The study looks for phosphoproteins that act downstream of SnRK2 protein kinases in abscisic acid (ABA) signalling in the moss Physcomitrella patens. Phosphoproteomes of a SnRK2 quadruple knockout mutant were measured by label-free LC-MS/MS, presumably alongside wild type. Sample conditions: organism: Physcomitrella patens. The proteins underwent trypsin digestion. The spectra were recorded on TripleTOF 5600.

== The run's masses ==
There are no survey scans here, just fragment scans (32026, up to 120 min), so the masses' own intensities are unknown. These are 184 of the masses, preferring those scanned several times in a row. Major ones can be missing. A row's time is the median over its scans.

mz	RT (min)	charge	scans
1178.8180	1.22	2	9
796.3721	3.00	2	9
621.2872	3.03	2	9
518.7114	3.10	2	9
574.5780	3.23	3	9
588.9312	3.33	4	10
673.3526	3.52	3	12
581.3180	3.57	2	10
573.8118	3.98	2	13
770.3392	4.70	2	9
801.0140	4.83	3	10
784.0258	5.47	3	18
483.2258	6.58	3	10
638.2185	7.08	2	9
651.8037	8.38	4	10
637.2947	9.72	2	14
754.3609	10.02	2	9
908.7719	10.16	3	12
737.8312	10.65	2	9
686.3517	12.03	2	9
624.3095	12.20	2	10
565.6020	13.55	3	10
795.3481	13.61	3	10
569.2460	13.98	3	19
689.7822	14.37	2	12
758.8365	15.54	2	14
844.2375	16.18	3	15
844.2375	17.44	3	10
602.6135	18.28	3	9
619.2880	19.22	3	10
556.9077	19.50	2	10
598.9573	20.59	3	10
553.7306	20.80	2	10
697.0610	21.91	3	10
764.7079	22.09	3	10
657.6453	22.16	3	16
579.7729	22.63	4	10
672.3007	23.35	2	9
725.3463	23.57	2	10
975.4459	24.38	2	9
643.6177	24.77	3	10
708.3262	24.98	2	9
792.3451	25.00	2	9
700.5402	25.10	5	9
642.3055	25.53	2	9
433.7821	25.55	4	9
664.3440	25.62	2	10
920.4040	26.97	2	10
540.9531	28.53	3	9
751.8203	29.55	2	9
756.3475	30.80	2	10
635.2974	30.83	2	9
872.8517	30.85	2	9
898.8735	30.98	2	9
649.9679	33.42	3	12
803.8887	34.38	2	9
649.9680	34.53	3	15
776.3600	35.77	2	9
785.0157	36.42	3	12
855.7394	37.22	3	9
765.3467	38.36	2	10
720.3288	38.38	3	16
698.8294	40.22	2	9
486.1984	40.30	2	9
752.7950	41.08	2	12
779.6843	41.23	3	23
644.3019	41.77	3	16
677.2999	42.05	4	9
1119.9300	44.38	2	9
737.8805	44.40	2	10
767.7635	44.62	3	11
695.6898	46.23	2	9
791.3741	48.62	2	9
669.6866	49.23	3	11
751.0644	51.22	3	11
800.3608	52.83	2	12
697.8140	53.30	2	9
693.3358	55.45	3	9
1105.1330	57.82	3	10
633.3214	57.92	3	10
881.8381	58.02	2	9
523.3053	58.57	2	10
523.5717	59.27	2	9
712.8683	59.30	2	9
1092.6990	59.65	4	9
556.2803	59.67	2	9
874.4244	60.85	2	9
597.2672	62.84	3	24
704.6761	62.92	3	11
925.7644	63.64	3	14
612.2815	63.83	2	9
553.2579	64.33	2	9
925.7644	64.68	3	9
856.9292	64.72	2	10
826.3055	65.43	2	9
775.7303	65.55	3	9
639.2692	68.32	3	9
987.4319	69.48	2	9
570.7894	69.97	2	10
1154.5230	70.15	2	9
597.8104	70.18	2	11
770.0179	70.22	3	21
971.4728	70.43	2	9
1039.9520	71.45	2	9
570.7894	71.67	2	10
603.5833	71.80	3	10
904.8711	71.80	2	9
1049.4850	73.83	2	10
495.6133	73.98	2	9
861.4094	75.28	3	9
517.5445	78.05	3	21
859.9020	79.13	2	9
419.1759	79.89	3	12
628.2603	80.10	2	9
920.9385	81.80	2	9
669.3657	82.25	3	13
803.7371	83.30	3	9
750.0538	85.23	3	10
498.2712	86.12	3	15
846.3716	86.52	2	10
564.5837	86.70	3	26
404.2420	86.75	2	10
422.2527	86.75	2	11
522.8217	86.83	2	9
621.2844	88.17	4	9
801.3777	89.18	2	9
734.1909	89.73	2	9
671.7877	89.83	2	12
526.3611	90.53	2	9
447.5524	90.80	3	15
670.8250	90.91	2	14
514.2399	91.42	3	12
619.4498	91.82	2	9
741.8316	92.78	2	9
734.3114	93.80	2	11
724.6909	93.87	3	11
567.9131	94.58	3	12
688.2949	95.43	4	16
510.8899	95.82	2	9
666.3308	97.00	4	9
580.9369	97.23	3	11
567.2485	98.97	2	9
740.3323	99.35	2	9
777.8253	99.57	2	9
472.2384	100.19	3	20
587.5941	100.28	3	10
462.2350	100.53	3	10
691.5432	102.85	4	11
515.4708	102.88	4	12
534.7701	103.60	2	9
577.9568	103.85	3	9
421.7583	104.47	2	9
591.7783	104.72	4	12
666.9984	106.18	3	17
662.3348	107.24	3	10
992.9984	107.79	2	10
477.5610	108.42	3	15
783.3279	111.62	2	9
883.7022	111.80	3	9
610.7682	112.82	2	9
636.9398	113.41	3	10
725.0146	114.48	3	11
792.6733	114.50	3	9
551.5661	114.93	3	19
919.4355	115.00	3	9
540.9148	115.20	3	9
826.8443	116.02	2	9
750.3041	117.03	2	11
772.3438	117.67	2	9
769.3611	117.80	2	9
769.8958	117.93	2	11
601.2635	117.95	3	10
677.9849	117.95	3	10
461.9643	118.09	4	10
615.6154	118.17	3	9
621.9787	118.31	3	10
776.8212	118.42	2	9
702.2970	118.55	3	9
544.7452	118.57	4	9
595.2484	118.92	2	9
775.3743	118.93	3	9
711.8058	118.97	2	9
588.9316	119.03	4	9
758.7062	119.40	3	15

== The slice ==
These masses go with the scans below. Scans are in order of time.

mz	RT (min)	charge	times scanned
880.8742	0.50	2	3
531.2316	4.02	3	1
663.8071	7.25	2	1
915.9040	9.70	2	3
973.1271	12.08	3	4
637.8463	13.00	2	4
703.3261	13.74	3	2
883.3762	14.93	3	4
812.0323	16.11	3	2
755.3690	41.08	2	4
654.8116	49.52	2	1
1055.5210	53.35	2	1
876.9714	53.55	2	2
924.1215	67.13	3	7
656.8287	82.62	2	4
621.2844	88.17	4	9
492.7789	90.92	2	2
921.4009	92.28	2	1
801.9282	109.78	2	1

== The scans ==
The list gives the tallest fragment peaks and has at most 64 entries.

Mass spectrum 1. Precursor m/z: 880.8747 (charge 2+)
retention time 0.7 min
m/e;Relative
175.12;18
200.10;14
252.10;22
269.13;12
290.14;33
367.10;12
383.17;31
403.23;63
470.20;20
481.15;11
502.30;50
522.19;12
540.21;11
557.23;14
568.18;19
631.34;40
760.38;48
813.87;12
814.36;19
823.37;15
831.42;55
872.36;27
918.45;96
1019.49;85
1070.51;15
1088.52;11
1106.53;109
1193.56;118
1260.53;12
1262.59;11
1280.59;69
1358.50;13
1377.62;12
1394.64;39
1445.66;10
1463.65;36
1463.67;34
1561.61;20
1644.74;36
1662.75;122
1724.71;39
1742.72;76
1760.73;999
Peak identities: y(1) +R = 175.12; y(2) +D = 290.14; y(3) +L = 403.23; y(4) +V = 502.30; y(5) +E = 631.34; y(6) +E = 760.38; y(7) +A = 831.42; y(8) +S = 918.45; y(9) +T = 1019.49; y(10) +S = 1106.53; y(11) +S = 1193.56; y(12) +S = 1280.59; y(13) +N = 1394.64; b(2) +AQ = 200.10; b(3) +S[+79.9663] = 367.10; b(4) +N = 481.15; b(5) +S = 568.18; b(13) = 1358.50; y(10)-H2O = 1088.52; y(12)-H2O = 1262.59; y(13)-NH3 = 1377.62; y(14)-H3PO4 = 1463.67; b(3)-H3PO4 = 269.13; b(4)-H3PO4 = 383.17; b(5)-H3PO4 = 470.20; b(6)-H3PO4 = 557.23; b(13)-H3PO4 = 1260.53; precursor-NH3++ = 872.36; precursor = 1760.73
Best hit: AQS[+79.9663]NSSSTSAEEVLDR
ID confidence: confident

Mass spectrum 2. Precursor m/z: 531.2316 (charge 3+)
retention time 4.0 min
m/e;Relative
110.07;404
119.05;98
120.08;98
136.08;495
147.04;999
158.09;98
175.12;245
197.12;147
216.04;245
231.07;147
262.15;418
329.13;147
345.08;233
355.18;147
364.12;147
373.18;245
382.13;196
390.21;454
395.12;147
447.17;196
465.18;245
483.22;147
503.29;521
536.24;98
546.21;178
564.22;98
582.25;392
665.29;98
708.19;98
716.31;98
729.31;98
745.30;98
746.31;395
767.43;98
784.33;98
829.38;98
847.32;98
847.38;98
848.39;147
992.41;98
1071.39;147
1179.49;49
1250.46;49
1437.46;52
Peak identities: y(2) +SR = 262.15; y(3) +Q = 390.21; y(4) +I = 503.29; y(6) +TY[+79.9663] = 847.38; b(3) +EDH = 382.13; b(5) +TV = 582.25; b(6) +Y = 745.30; y(1)-NH3 = 158.09; y(3)-NH3 = 373.18; y(5)-NH3 = 729.31; y(6)-H2O = 829.38; y(7)-H2O = 992.41; y(10)-H2O++ = 665.29; b(3)-H2O = 364.12; b(4)-H2O = 465.18; b(8)-H2O = 1071.39; internal TY[+79.9663] = 345.08; immonium H = 110.07; immonium Y = 136.08
Best hit: EDHTVYTY[+79.9663]IQSR
ID confidence: tentative
Alternatives: EDHTVYT[+79.9663]YIQSR (tentative); EDHTVY[+79.9663]TYIQSR (doubtful)
Same sequence; the site is what is uncertain.

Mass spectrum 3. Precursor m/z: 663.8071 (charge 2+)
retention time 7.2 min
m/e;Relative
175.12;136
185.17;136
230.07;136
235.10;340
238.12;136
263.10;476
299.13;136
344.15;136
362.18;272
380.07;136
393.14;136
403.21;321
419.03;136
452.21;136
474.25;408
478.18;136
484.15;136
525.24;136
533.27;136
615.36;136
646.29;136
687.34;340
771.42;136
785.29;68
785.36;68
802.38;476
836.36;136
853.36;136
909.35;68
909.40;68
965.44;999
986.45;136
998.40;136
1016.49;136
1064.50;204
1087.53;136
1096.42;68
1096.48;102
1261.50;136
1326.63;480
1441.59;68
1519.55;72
Peak identities: y(1) +R = 175.12; y(3) +NN = 403.21; y(6) +NVA = 687.34; y(7) +D = 802.38; y(8) +Y = 965.44; y(9) +V = 1064.50; b(2) +DF = 263.10; b(3) +V = 362.18; b(4) +Y = 525.24; b(7) +DNV = 853.36; y(7)-NH3 = 785.36; b(7)-NH3 = 836.36; a(2) = 235.10; internal DN = 230.07
Best hit: DFVYDNVANNR
ID confidence: confident

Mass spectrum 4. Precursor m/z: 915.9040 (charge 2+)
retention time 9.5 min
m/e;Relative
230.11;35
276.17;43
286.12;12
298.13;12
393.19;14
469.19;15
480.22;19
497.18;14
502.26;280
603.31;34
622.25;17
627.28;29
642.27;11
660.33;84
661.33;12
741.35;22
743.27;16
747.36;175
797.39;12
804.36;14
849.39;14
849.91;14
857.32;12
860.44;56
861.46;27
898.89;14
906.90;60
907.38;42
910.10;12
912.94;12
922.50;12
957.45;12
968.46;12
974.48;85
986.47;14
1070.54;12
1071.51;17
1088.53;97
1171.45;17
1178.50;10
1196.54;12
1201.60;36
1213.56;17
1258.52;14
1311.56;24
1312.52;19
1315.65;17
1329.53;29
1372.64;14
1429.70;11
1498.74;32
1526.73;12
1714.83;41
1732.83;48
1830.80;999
Peak identities: y(2) +TR = 276.17; y(4) +PE = 502.26; y(5) +T = 603.31; y(6) +G = 660.33; y(7) +S = 747.36; y(8) +L = 860.44; y(9) +N = 974.48; y(10) +N = 1088.53; y(11) +L = 1201.60; y(12) +N = 1315.65; y(14) +GG = 1429.70; b(7) = 743.27; b(8) +N = 857.32; b(13) = 1329.53; y(9)-NH3 = 957.45; y(10)-H2O = 1070.54; y(10)-NH3 = 1071.51; y(15)-H3PO4 = 1498.74; b(10)-H3PO4 = 986.47; b(13)-H2O = 1311.56; b(13)-NH3 = 1312.52; precursor-H2O++ = 906.90; precursor-NH3++ = 907.38; precursor = 1830.80
Best hit: FSS[+79.9663]GGNLNNLSGTPETR
ID confidence: tentative
Alternatives: FS[+79.9663]SGGNLNNLSGTPETR (tentative)
Same sequence; the site is what is uncertain.

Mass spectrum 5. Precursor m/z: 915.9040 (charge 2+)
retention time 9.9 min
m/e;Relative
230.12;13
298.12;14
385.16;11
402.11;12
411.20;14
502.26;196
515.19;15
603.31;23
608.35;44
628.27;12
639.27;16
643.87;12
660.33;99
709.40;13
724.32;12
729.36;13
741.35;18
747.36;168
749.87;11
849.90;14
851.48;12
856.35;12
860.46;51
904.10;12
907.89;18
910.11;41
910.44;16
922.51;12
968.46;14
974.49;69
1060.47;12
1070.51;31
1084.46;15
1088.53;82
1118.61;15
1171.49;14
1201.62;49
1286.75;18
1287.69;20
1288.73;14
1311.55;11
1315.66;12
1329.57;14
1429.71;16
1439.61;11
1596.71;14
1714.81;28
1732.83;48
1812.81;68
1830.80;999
Peak identities: y(4) = 502.26; y(5) +T = 603.31; y(6) +G = 660.33; y(7) +S = 747.36; y(8) +L = 860.46; y(9) +N = 974.49; y(10) +N = 1088.53; y(11) +L = 1201.62; y(12) +N = 1315.66; y(14) +GG = 1429.71; y(15) +S[+79.9663] = 1596.71; b(3) +FSS[+79.9663] = 402.11; b(10) = 1084.46; b(11) +S = 1171.49; b(13) +GT = 1329.57; y(7)-H2O = 729.36; y(10)-H2O = 1070.51; y(15)-H3PO4++ = 749.87; b(13)-H2O = 1311.55; precursor = 1830.80
Best hit: FSS[+79.9663]GGNLNNLSGTPETR
ID confidence: fairly confident

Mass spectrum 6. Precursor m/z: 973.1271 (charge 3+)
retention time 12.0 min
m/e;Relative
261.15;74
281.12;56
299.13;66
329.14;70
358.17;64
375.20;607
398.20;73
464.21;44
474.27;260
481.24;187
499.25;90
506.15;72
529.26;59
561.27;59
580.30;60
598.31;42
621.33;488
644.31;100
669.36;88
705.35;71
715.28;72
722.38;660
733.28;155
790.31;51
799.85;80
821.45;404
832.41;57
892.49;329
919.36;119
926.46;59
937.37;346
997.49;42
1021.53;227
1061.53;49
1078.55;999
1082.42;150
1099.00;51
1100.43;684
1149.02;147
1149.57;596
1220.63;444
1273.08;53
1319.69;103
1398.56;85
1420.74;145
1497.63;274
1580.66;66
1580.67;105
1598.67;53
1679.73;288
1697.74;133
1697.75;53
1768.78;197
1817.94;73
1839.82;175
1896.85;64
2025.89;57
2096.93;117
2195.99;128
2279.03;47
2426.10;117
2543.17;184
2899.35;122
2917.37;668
Peak identities: y(2) +NK = 261.15; y(3) +N = 375.20; y(4) +V = 474.27; y(5) +F = 621.33; y(6) +T = 722.38; y(7) +V = 821.45; y(8) +A = 892.49; y(9) +E = 1021.53; y(10) +G = 1078.55; y(12) +AA = 1220.63; y(13) +V = 1319.69; y(14) +T = 1420.74; y(18) = 1817.94; b(5) = 506.15; b(8) +GGL = 733.28; b(9) +G = 790.31; b(10) +F = 937.37; b(11) +Y = 1100.43; b(14) +PSN = 1398.56; b(15) +V = 1497.63; b(16) +T = 1598.67; b(17) +V = 1697.74; b(18) +A = 1768.78; b(19) +A = 1839.82; b(20) +G = 1896.85; b(21) +E = 2025.89; b(22) +A = 2096.93; b(23) +V = 2195.99; b(26) +TFV = 2543.17; y(3)-NH3 = 358.17; y(6)-NH3 = 705.35; y(10)-NH3 = 1061.53; b(8)-H2O = 715.28; b(10)-H2O = 919.36; b(11)-H2O = 1082.42; b(16)-H2O = 1580.67; b(17)-H2O = 1679.73; b(24)-H2O = 2279.03; b(25)-H2O = 2426.10; precursor = 2917.37; internal AAGE = 329.14; internal PSNV = 398.20; internal PSNVT = 499.25; internal PSNVTV = 598.31
Best hit: M[+15.9949]GADDGGLGFYPSNVTVAAGEAVTFVNNK
ID confidence: confident

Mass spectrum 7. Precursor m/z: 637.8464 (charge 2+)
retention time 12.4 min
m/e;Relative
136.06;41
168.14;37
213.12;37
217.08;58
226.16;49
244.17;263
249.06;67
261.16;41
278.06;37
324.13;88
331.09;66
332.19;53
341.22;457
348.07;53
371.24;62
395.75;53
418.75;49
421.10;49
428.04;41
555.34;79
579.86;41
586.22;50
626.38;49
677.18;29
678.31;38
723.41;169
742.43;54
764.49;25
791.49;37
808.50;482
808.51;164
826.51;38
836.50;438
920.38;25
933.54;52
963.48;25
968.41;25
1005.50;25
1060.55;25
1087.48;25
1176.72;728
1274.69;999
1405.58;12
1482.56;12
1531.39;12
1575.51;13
Peak identities: y(2) +PK = 244.17; y(3) +P = 341.22; y(9) = 1005.50; b(3) +RLT = 371.24; b(7)-H3PO4 = 723.41; b(8)-H3PO4 = 836.50; b(8)-H3PO4++ = 418.75; b(9)-H3PO4 = 933.54; precursor = 1274.69
Best hit: RLTPSVS[+79.9663]LPPK
ID confidence: tentative
Alternatives: RLTPS[+79.9663]VSLPPK (tentative)
Same sequence; the site is what is uncertain.

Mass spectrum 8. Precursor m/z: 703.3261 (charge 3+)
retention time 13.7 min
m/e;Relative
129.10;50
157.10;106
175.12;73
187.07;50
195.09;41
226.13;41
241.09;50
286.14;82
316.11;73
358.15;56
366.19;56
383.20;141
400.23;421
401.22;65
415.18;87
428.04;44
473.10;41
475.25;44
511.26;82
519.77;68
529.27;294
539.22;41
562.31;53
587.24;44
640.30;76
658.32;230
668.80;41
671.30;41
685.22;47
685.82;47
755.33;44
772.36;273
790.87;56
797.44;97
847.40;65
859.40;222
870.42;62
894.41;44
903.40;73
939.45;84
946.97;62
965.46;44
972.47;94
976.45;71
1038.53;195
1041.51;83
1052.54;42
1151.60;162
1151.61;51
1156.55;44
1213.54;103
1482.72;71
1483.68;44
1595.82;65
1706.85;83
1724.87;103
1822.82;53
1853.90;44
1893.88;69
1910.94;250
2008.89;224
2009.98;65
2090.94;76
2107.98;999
Peak identities: y(1) +R = 175.12; y(3) +PQ = 400.23; y(4) +E = 529.27; y(5) +E = 658.32; y(6) +N = 772.36; y(7) +S = 859.40; y(8) +I = 972.47; y(13)++ = 790.87; y(14)++ +I = 847.40; y(15) +E = 1822.82; y(16)++ +E = 976.45; y(17) +G = 2008.89; b(2) +VG = 157.10; b(3) +E = 286.14; b(4) +E = 415.18; b(7) +ILR = 797.44; b(12)++ = 668.80; b(16)++ = 903.40; y(3)-NH3 = 383.20; y(4)-H2O = 511.26; y(5)-H2O = 640.30; y(6)-NH3 = 755.33; y(9)-H3PO4 = 1041.51; y(11)-H3PO4 = 1213.54; y(13)-H3PO4 = 1482.72; y(14)-H3PO4 = 1595.82; y(15)-H3PO4 = 1724.87; y(16)-H3PO4 = 1853.90; y(17)-H3PO4 = 1910.94; b(10)-H3PO4 = 1038.53; b(10)-H3PO4++ = 519.77; b(11)-H3PO4 = 1151.60; b(16)-H2O++ = 894.41; a(2) = 129.10; precursor = 2107.98; internal GE = 187.07; internal GEE = 316.11
Best hit: VGEEILRGDS[+79.9663]ISNEEPQR
ID confidence: confident

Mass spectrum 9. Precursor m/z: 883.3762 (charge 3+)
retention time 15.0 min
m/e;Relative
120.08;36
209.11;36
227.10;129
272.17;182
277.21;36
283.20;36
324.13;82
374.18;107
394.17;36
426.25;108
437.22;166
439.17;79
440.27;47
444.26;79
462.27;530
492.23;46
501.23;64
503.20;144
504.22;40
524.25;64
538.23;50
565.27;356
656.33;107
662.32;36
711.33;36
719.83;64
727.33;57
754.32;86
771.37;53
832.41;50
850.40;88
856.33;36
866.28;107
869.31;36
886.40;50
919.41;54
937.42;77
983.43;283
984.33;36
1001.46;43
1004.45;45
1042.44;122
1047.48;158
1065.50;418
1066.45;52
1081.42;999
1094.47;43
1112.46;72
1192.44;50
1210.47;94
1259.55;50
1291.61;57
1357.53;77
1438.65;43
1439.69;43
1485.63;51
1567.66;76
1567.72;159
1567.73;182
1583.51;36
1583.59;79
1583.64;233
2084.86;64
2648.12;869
Peak identities: y(2) +PR = 272.17; y(3) +S[+79.9663] = 439.17; y(4) +V = 538.23; y(6) +SE = 754.32; y(9) +PDD = 1081.42; y(10) +E = 1210.47; y(11) +F = 1357.53; y(13) +PE = 1583.64; y(14)++ +Q = 856.33; y(18)++ = 1042.44; b(2) +AH = 209.11; b(3) +D = 324.13; b(4) +L = 437.22; b(5) +Q = 565.27; b(6) +P = 662.32; b(8) +ST = 850.40; b(9) +S = 937.42; b(10) +Q = 1065.50; b(12) +PE = 1291.61; b(13) +F = 1438.65; b(13)++ = 719.83; b(14) +E = 1567.72; y(4)-H3PO4 = 440.27; y(6)-H3PO4 = 656.33; y(7)-H3PO4 = 771.37; y(8)-H3PO4 = 886.40; y(9)-H3PO4 = 983.43; y(9)-H3PO4++ = 492.23; y(10)-H2O = 1192.44; y(11)-H3PO4 = 1259.55; y(13)-H3PO4 = 1485.63; b(8)-H2O = 832.41; b(9)-H2O = 919.41; b(10)-H2O = 1047.48; b(10)-H2O++ = 524.25; b(13)-NH3++ = 711.33; precursor = 2648.12; internal PE = 227.10; internal PSTSQ = 501.23
Best hit: AHDLQPSTSQPEFEPDDSEVS[+79.9663]PR
ID confidence: confident

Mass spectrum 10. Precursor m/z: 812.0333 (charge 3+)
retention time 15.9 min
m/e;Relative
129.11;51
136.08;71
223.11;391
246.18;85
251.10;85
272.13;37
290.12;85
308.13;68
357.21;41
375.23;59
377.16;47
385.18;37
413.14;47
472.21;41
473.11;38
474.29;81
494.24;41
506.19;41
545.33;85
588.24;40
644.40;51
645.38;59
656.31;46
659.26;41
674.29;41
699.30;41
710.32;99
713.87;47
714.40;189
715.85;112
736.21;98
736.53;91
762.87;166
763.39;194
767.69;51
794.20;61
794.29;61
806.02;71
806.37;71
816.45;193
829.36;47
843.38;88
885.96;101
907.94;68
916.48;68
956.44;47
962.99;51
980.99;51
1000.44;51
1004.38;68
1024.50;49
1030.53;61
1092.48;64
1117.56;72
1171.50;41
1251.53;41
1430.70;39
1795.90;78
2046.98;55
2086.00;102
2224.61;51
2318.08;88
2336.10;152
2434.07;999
Peak identities: y(2) +VK = 246.18; y(3) +E = 375.23; y(4) +V = 474.29; y(5) +A = 545.33; y(6) +V = 644.40; y(8) +GD = 816.45; y(10) +DV = 1030.53; y(11) +S = 1117.56; y(14) +PSE = 1430.70; y(14)++ = 715.85; y(18)++ = 956.44; y(21)++ +GSQ = 1092.48; b(2) +SY = 251.10; b(3) +G = 308.13; b(9) = 1004.38; b(12)++ +PSE = 659.26; y(3)-H2O = 357.21; y(21)-H3PO4 = 2086.00; b(3)-H2O = 290.12; b(5)-NH3 = 506.19; a(2) = 223.11; precursor-H2O+++ = 806.02; precursor-NH3+++ = 806.37; precursor = 2434.07; immonium Y = 136.08
Best hit: SYGSQT[+79.9663]SGRPSESDVGDVAVEVK
ID confidence: tentative
Alternatives: SYGSQTS[+79.9663]GRPSESDVGDVAVEVK (tentative)
Same sequence; the site is what is uncertain.

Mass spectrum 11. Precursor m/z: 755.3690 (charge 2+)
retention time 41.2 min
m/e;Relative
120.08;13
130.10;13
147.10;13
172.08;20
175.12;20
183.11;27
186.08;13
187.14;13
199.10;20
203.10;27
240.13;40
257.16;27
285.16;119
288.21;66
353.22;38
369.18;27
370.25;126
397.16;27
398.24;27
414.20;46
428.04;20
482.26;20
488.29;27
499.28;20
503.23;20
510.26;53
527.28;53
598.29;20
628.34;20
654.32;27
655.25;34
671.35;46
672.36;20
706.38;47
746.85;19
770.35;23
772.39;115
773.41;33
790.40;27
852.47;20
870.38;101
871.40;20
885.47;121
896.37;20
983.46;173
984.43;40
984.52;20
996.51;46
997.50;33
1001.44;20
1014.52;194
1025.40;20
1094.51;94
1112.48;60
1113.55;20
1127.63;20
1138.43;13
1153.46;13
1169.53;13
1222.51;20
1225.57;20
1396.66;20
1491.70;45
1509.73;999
Peak identities: y(1) +R = 175.12; y(2) +L = 288.21; y(4) +AE = 488.29; y(7) +TNS[+79.9663] = 870.38; y(8) +L = 983.46; y(9) +E = 1112.48; y(10) +I = 1225.57; y(12) +GN = 1396.66; b(3) +LGN = 285.16; b(4) +I = 398.24; b(5) +E = 527.28; y(6)-H3PO4 = 671.35; y(7)-H3PO4 = 772.39; y(8)-H3PO4 = 885.47; y(9)-H3PO4 = 1014.52; y(9)-H2O = 1094.51; y(10)-H3PO4 = 1127.63; b(5)-NH3 = 510.26; a(3) = 257.16; a(4) = 370.25; precursor-H3PO4++ = 706.38; precursor-NH3++ = 746.85; precursor = 1509.73; internal GNIE = 414.20
Best hit: LGNIELTNS[+79.9663]AELR
ID confidence: fairly confident

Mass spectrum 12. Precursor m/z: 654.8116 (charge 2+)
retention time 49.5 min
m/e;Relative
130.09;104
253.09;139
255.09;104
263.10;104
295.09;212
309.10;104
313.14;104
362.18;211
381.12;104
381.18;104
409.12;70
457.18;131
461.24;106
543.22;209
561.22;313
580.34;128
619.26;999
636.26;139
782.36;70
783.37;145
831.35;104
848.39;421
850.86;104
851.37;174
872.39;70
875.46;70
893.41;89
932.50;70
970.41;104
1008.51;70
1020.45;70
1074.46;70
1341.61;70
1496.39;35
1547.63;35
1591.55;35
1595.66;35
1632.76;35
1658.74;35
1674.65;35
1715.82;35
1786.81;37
Peak identities: y(2) +M[+15.9949]E = 295.09; y(7) = 848.39; b(2) +FD = 263.10; b(3) +V = 362.18; b(4) +V = 461.24; y(7)-NH3 = 831.35
Best hit: FDVVPTNIQM[+15.9949]E
ID confidence: tentative

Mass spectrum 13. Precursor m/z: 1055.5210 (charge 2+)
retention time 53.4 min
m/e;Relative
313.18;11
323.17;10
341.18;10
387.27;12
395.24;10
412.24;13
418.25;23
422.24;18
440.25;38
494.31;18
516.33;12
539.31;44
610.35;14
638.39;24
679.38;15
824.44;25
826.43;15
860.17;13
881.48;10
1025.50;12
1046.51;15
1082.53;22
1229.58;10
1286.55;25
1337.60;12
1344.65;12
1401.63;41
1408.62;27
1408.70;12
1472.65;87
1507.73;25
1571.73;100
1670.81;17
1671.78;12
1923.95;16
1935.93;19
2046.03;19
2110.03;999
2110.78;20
Peak identities: y(3) +LVR = 387.27; y(5) +YE = 679.38; y(6) +M[+15.9949] = 826.43; y(9) +GAA = 1025.50; y(10) +G = 1082.53; y(11) +M[+15.9949] = 1229.58; y(13) +DG = 1401.63; y(14) +A = 1472.65; y(15) +V = 1571.73; y(16) +V = 1670.81; y(19) +GPV = 1923.95; b(4) = 341.18; b(5) +V = 440.25; b(6) +V = 539.31; b(7) +V = 638.39; b(9) +AD = 824.44; b(10) +G = 881.48; b(20) = 1935.93; y(15)-CH4SO = 1507.73; b(4)-H2O = 323.17; b(5)-H2O = 422.24; precursor-H2O++ = 1046.51; precursor = 2110.03
Best hit: VSGPVVVADGM[+15.9949]GGAAM[+15.9949]YELVR
ID confidence: confident

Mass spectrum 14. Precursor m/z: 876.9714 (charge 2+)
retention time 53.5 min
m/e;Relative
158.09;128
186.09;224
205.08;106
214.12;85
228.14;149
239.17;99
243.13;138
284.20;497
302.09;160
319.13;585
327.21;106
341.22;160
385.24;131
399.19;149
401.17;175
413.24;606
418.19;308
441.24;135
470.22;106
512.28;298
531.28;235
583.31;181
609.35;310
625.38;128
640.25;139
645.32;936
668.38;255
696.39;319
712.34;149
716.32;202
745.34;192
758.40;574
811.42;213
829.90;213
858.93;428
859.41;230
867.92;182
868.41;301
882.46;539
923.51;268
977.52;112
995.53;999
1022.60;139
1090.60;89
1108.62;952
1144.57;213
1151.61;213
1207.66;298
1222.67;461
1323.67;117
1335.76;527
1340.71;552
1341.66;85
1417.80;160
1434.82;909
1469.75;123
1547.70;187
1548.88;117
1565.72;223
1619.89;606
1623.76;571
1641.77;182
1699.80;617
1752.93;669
Peak identities: y(2) +AD = 205.08; y(3) +N = 319.13; y(4) +V = 418.19; y(5) +L = 531.28; y(6) +N = 645.32; y(7) +I = 758.40; y(11) = 1144.57; y(13) +PV = 1340.71; y(14) +E = 1469.75; b(3) +GLI = 284.20; b(4) +E = 413.24; b(6) +PV = 609.35; b(7) +S = 696.39; b(8) +D = 811.42; b(9) +A = 882.46; b(10) +I = 995.53; b(11) +I = 1108.62; b(12) +N = 1222.67; b(13) +L = 1335.76; b(14) +V = 1434.82; b(15) +N = 1548.88; b(16) +A = 1619.89; y(3)-NH3 = 302.09; y(4)-NH3 = 401.17; y(13)-NH3 = 1323.67; b(10)-H2O = 977.52; b(11)-H2O = 1090.60; b(14)-NH3 = 1417.80; a(4) = 385.24; precursor = 1752.93; internal NA-CO = 158.09; internal NA = 186.09; internal IN = 228.14; internal IE = 243.13; internal PVSD = 399.19; internal NLVN = 441.24; internal PVSDA = 470.22; internal PVSDAI = 583.31
Best hit: GLIEPVSDAIINLVNAD
ID confidence: confident

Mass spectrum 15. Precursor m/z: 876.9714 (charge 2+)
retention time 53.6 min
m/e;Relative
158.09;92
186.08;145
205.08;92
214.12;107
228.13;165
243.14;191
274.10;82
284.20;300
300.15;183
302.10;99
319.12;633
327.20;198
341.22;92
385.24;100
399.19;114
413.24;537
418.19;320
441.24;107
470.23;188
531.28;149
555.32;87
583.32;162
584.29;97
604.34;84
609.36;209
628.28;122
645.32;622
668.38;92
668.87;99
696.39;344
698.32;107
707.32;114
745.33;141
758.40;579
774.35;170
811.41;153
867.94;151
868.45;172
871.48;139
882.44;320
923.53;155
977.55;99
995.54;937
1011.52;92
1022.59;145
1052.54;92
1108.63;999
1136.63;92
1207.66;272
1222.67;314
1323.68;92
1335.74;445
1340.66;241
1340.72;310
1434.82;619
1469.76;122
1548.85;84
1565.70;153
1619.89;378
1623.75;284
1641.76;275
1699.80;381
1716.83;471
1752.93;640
Same precursor as scan 14 and at about the same time. Shared peaks include scan 14's y(2), y(3), y(4), y(5), y(6), y(7), y(13) and y(14).
Peak identities: y(2) +AD = 205.08; y(3) +N = 319.12; y(4) +V = 418.19; y(5) +L = 531.28; y(6) +N = 645.32; y(7) +I = 758.40; y(8) +I = 871.48; y(13) = 1340.72; y(14) +E = 1469.76; b(3) +GLI = 284.20; b(4) +E = 413.24; b(6) +PV = 609.36; b(7) +S = 696.39; b(8) +D = 811.41; b(9) +A = 882.44; b(10) +I = 995.54; b(11) +I = 1108.63; b(12) +N = 1222.67; b(13) +L = 1335.74; b(14) +V = 1434.82; b(15) +N = 1548.85; b(16) +A = 1619.89; y(3)-NH3 = 302.10; y(6)-NH3 = 628.28; y(13)-NH3 = 1323.68; b(10)-H2O = 977.55; a(4) = 385.24; precursor-NH3++ = 868.45; precursor = 1752.93; internal VN = 214.12; internal IN = 228.13; internal IE = 243.14; internal SDA = 274.10; internal DAI = 300.15; internal NLV = 327.20; internal IIN = 341.22; internal PVSD = 399.19; internal NLVN = 441.24
Best hit: GLIEPVSDAIINLVNAD
ID confidence: confident

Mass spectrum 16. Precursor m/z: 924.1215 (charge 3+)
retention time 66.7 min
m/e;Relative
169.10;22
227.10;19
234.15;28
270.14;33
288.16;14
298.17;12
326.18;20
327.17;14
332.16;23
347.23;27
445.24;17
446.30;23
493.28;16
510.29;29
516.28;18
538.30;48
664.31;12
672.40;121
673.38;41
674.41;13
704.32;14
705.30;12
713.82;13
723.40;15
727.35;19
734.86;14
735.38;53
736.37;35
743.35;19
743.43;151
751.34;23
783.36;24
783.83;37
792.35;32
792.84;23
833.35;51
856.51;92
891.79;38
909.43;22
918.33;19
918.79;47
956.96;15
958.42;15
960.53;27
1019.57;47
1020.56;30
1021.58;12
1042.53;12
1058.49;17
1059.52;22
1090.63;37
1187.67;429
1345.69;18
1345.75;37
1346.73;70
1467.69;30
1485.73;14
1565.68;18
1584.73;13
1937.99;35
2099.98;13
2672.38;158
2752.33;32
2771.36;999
Peak identities: y(2) +SK = 234.15; y(3) +L = 347.23; y(4) +V = 446.30; y(6) +PE = 672.40; y(7) +A = 743.43; y(8) +I = 856.51; y(9) +Y = 1019.57; y(9)++ = 510.29; y(10) +A = 1090.63; y(11) +P = 1187.67; y(13) +GT = 1345.75; y(13)++ = 673.38; y(18) = 1937.99; b(5) = 538.30; b(6) +S[+79.9663] = 705.30; b(7) +Q = 833.35; b(9) +PK = 1058.49; b(14)++ = 792.35; b(3)-H2O = 270.14; b(7)-H3PO4 = 735.38; b(9)-H3PO4 = 960.53; b(12)-H2O++ = 704.32; b(14)-H3PO4 = 1485.73; b(14)-H2O = 1565.68; b(14)-H3PO4++ = 743.35; b(14)-H2O++ = 783.36; b(14)-NH3++ = 783.83; internal PA = 169.10; internal PAY = 332.16; internal PAYI = 445.24; internal PAYIA = 516.28
Best hit: SSLLHS[+79.9663]QPKS[+79.9663]TVGTPAYIAPEVLSK
ID confidence: tentative
Alternatives: SSLLHS[+79.9663]QPKST[+79.9663]VGTPAYIAPEVLSK (doubtful); S[+79.9663]SLLHSQPKS[+79.9663]TVGTPAYIAPEVLSK (doubtful); S[+79.9663]SLLHSQPKST[+79.9663]VGTPAYIAPEVLSK (doubtful)
Same sequence; the site is what is uncertain.

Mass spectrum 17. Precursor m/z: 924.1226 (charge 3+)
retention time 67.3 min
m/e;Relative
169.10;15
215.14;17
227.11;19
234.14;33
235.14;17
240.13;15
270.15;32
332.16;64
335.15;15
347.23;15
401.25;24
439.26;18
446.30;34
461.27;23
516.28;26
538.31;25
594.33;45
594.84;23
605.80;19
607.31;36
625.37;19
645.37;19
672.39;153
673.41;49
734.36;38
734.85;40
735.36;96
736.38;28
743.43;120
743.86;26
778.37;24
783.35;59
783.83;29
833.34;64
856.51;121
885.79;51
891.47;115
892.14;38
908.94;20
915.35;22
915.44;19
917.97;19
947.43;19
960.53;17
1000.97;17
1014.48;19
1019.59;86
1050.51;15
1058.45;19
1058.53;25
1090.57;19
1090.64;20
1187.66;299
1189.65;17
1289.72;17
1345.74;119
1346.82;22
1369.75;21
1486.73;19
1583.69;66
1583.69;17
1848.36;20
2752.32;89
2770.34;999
Peak identities: y(2) +SK = 234.14; y(3) +L = 347.23; y(4) +V = 446.30; y(6) +PE = 672.39; y(7) +A = 743.43; y(8) +I = 856.51; y(9) +Y = 1019.59; y(11) +PA = 1187.66; y(11)++ = 594.33; y(13) +GT = 1345.74; b(7) = 833.34; b(14) = 1583.69; b(18)++ = 1014.48; y(4)-NH3++ = 215.14; b(3)-H3PO4 = 270.15; b(6)-H3PO4 = 607.31; b(9)-H3PO4 = 960.53; b(14)-H2O++ = 783.35; b(14)-NH3++ = 783.83; b(17)-H3PO4++ = 908.94; precursor-H3PO4+++ = 891.47; precursor = 2770.34; internal PAY = 332.16; internal PAYIA = 516.28
Best hit: S[+79.9663]SLLHSQPKS[+79.9663]TVGTPAYIAPEVLSK
ID confidence: doubtful
Alternatives: SS[+79.9663]LLHSQPKS[+79.9663]TVGTPAYIAPEVLSK (doubtful); S[+79.9663]SLLHSQPKST[+79.9663]VGTPAYIAPEVLSK (doubtful); SSLLHS[+79.9663]QPKS[+79.9663]TVGTPAYIAPEVLSK (doubtful)
Same sequence; the site is what is uncertain.

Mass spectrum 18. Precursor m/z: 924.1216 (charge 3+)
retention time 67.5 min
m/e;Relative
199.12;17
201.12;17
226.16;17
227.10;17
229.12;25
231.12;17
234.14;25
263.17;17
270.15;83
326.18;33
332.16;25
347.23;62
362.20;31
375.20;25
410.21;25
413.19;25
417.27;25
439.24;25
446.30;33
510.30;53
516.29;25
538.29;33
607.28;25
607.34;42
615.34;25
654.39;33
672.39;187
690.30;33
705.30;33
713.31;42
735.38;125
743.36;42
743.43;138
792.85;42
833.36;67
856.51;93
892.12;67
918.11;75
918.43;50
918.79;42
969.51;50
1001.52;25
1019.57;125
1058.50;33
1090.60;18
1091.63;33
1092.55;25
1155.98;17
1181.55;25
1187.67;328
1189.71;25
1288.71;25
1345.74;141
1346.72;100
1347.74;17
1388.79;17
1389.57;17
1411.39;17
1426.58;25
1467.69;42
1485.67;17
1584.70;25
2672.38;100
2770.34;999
Peak identities: y(3) +LSK = 347.23; y(4) +V = 446.30; y(6) +PE = 672.39; y(7) +A = 743.43; y(8) +I = 856.51; y(9) +Y = 1019.57; y(9)++ = 510.30; y(10) +A = 1090.60; y(11) +P = 1187.67; y(12) +T = 1288.71; y(13) +G = 1345.74; y(18)++ = 969.51; b(5) = 538.29; b(6) +S[+79.9663] = 705.30; b(7) +Q = 833.36; b(9) +PK = 1058.50; b(12)++ +S[+79.9663]TV = 713.31; y(6)-H2O = 654.39; b(7)-H3PO4 = 735.38; b(14)-H3PO4++ = 743.36; precursor-H2O+++ = 918.11; precursor-NH3+++ = 918.43; precursor = 2770.34; internal SL = 201.12; internal PK = 226.16; internal PE = 227.10; internal PAYIA = 516.29
Best hit: SSLLHS[+79.9663]QPKS[+79.9663]TVGTPAYIAPEVLSK
ID confidence: doubtful
Alternatives: S[+79.9663]SLLHSQPKS[+79.9663]TVGTPAYIAPEVLSK (doubtful); SS[+79.9663]LLHSQPKS[+79.9663]TVGTPAYIAPEVLSK (doubtful); SSLLHS[+79.9663]QPKST[+79.9663]VGTPAYIAPEVLSK (doubtful)
Same sequence; the site is what is uncertain.

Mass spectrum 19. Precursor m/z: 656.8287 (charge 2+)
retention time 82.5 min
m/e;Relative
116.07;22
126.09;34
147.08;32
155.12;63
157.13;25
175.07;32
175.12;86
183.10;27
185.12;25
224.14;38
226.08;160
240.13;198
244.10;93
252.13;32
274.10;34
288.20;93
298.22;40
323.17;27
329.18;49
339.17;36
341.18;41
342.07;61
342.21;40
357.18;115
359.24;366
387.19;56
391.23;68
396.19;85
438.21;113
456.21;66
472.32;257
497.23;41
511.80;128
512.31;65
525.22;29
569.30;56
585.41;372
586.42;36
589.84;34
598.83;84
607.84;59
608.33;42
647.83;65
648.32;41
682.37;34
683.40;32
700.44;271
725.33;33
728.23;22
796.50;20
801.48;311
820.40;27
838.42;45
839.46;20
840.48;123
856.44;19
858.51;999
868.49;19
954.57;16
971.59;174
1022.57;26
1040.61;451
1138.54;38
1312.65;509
Peak identities: y(1) +R = 175.12; y(2) +L = 288.20; y(3) +A = 359.24; y(4) +I = 472.32; y(5) +L = 585.41; y(6) +D = 700.44; y(7) +T = 801.48; y(8) +G = 858.51; y(9) +L = 971.59; b(2) +SS = 175.07; b(3) +S[+79.9663] = 342.07; b(11) = 1138.54; y(3)-NH3 = 342.21; y(6)-NH3 = 683.40; y(8)-H2O = 840.48; y(9)-NH3 = 954.57; y(10)-H3PO4 = 1040.61; b(3)-H3PO4 = 244.10; b(4)-H3PO4 = 357.18; b(9)-H3PO4 = 856.44; a(2) = 147.08; precursor-H3PO4++ = 607.84; precursor-H2O++ = 647.83; precursor-NH3++ = 648.32; precursor = 1312.65; internal LGTD = 387.19
Best hit: SSS[+79.9663]LGTDLIALR
ID confidence: fairly confident

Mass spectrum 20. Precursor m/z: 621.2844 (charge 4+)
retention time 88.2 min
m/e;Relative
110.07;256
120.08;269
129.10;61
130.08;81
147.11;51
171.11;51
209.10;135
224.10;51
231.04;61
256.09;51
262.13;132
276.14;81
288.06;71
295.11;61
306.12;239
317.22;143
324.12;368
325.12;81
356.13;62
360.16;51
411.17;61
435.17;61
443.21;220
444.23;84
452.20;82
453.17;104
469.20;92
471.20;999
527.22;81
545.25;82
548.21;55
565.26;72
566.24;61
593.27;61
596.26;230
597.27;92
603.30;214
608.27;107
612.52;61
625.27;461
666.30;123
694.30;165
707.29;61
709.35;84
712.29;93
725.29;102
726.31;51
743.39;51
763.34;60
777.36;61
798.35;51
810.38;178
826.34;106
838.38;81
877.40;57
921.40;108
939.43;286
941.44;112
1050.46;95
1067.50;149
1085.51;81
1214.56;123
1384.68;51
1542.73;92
Peak identities: y(3) +GLK = 317.22; y(4) +C[+305.0682] = 725.29; y(5) +I = 838.38; y(6) +T = 939.43; y(7) +Q = 1067.50; y(8) +F = 1214.56; y(10) +GL = 1384.68; y(12) +GT = 1542.73; b(2) +HA = 209.10; b(3) +D = 324.12; b(4) +F = 471.20; b(6) +PG = 625.27; b(7) +S = 712.29; b(8) +N = 826.34; y(1)-H2O = 129.10; y(1)-NH3 = 130.08; y(6)-H2O = 921.40; y(7)-NH3 = 1050.46; y(14)-NH3++ = 877.40; b(3)-H2O = 306.12; b(7)-H2O = 694.30; b(15)-H2O++ = 763.34; a(6) = 597.27; a(8) = 798.35; internal DFP = 360.16; internal PGSNNG = 527.22; immonium H = 110.07; immonium F = 120.08
Best hit: HADFPGSNNGTGLFQTIC[+305.0682]GLK
ID confidence: fairly confident

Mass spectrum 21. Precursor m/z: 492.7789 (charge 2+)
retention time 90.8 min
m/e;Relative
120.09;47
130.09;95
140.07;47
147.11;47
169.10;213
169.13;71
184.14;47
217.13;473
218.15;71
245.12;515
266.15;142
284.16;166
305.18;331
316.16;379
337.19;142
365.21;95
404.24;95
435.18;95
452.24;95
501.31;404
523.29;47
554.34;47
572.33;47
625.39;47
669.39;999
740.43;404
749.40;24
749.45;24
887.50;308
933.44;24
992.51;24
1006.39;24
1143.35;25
Peak identities: y(1) +K = 147.11; y(2) +A = 218.15; y(3) +S = 305.18; y(5) +PV = 501.31; y(6) +A = 572.33; y(7) +P = 669.39; y(8) +A = 740.43; y(9) +F = 887.50; b(2) +PF = 245.12; b(3) +A = 316.16; y(1)-NH3 = 130.09; y(6)-H2O = 554.34; b(8)-H2O = 749.40; a(2) = 217.13; internal AP = 169.10; internal PAP = 266.15; internal PAPVSA = 523.29
Best hit: PFAPAPVSAK
ID confidence: confident

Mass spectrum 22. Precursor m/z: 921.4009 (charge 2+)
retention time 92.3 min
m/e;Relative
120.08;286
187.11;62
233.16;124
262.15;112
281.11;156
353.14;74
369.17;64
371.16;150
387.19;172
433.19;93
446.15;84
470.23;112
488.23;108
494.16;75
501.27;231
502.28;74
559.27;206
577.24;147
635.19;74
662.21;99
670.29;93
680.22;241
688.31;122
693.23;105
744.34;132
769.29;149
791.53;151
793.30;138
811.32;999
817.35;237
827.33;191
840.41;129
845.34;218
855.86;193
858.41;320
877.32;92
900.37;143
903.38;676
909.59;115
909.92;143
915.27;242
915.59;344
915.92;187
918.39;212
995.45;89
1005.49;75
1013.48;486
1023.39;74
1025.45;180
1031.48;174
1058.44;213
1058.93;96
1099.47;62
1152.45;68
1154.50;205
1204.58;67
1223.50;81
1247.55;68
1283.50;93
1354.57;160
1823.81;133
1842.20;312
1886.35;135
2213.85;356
Peak identities: y(4) = 433.19; y(6) +GS = 577.24; y(8) +SM[+15.9949] = 811.32; y(10) +TI = 1025.45; y(11) +E = 1154.50; y(12) +E = 1283.50; y(13) +A = 1354.57; b(5) = 488.23; b(6) +A = 559.27; b(7) +E = 688.31; b(8) +E = 817.35; b(9) +T = 918.39; b(10) +I = 1031.48; y(8)-H2O = 793.30; b(4)-H2O = 371.16; b(5)-H2O = 470.23; b(7)-H2O = 670.29; b(9)-H2O = 900.37; b(10)-H2O = 1013.48; b(12)-H2O = 1247.55; a(2) = 187.11
Best hit: DVSSVAEETISM[+15.9949]GSDGEL
ID confidence: fairly confident

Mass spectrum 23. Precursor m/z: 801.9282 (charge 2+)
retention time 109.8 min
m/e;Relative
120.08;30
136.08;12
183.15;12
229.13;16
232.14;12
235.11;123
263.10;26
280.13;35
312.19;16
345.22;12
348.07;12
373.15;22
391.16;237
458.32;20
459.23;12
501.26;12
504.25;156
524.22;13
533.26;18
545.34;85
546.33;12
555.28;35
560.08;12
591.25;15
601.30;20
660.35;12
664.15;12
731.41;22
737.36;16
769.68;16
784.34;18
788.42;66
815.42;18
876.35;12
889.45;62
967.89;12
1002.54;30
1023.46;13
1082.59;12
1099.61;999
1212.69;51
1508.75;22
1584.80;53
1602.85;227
Peak identities: y(3) +IGR = 345.22; y(5) +SI = 545.34; y(7) +AD = 731.41; y(8) +G = 788.42; y(10) +LT = 1002.54; y(11) +P = 1099.61; y(12) +I = 1212.69; b(2) +DF = 263.10; b(3) +Q = 391.16; b(4) +I = 504.25; b(5) +P = 601.30; b(7) +LT = 815.42; y(11)-NH3 = 1082.59; b(3)-H2O = 373.15; a(2) = 235.11; precursor = 1602.85; internal PLT = 312.19
Best hit: DFQIPLTGADSIIGR
ID confidence: confident

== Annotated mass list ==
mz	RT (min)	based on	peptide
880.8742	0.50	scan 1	AQS[+79.9663]NSSSTSAEEVLDR
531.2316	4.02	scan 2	EDHTVYTY[+79.9663]IQSR (site uncertain)
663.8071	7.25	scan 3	DFVYDNVANNR
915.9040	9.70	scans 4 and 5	FSS[+79.9663]GGNLNNLSGTPETR
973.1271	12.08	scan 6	M[+15.9949]GADDGGLGFYPSNVTVAAGEAVTFVNNK
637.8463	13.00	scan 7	RLTPSVS[+79.9663]LPPK (site uncertain)
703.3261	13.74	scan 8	VGEEILRGDS[+79.9663]ISNEEPQR
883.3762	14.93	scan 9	AHDLQPSTSQPEFEPDDSEVS[+79.9663]PR
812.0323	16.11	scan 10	SYGSQT[+79.9663]SGRPSESDVGDVAVEVK (site uncertain)
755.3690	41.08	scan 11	LGNIELTNS[+79.9663]AELR
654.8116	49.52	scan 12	FDVVPTNIQM[+15.9949]E (uncertain)
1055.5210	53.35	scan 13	VSGPVVVADGM[+15.9949]GGAAM[+15.9949]YELVR
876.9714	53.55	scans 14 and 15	GLIEPVSDAIINLVNAD
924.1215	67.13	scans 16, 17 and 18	SSLLHS[+79.9663]QPKS[+79.9663]TVGTPAYIAPEVLSK (site uncertain)
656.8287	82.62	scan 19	SSS[+79.9663]LGTDLIALR
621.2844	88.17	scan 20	HADFPGSNNGTGLFQTIC[+305.0682]GLK
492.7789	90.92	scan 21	PFAPAPVSAK
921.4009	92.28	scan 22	DVSSVAEETISM[+15.9949]GSDGEL
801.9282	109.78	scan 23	DFQIPLTGADSIIGR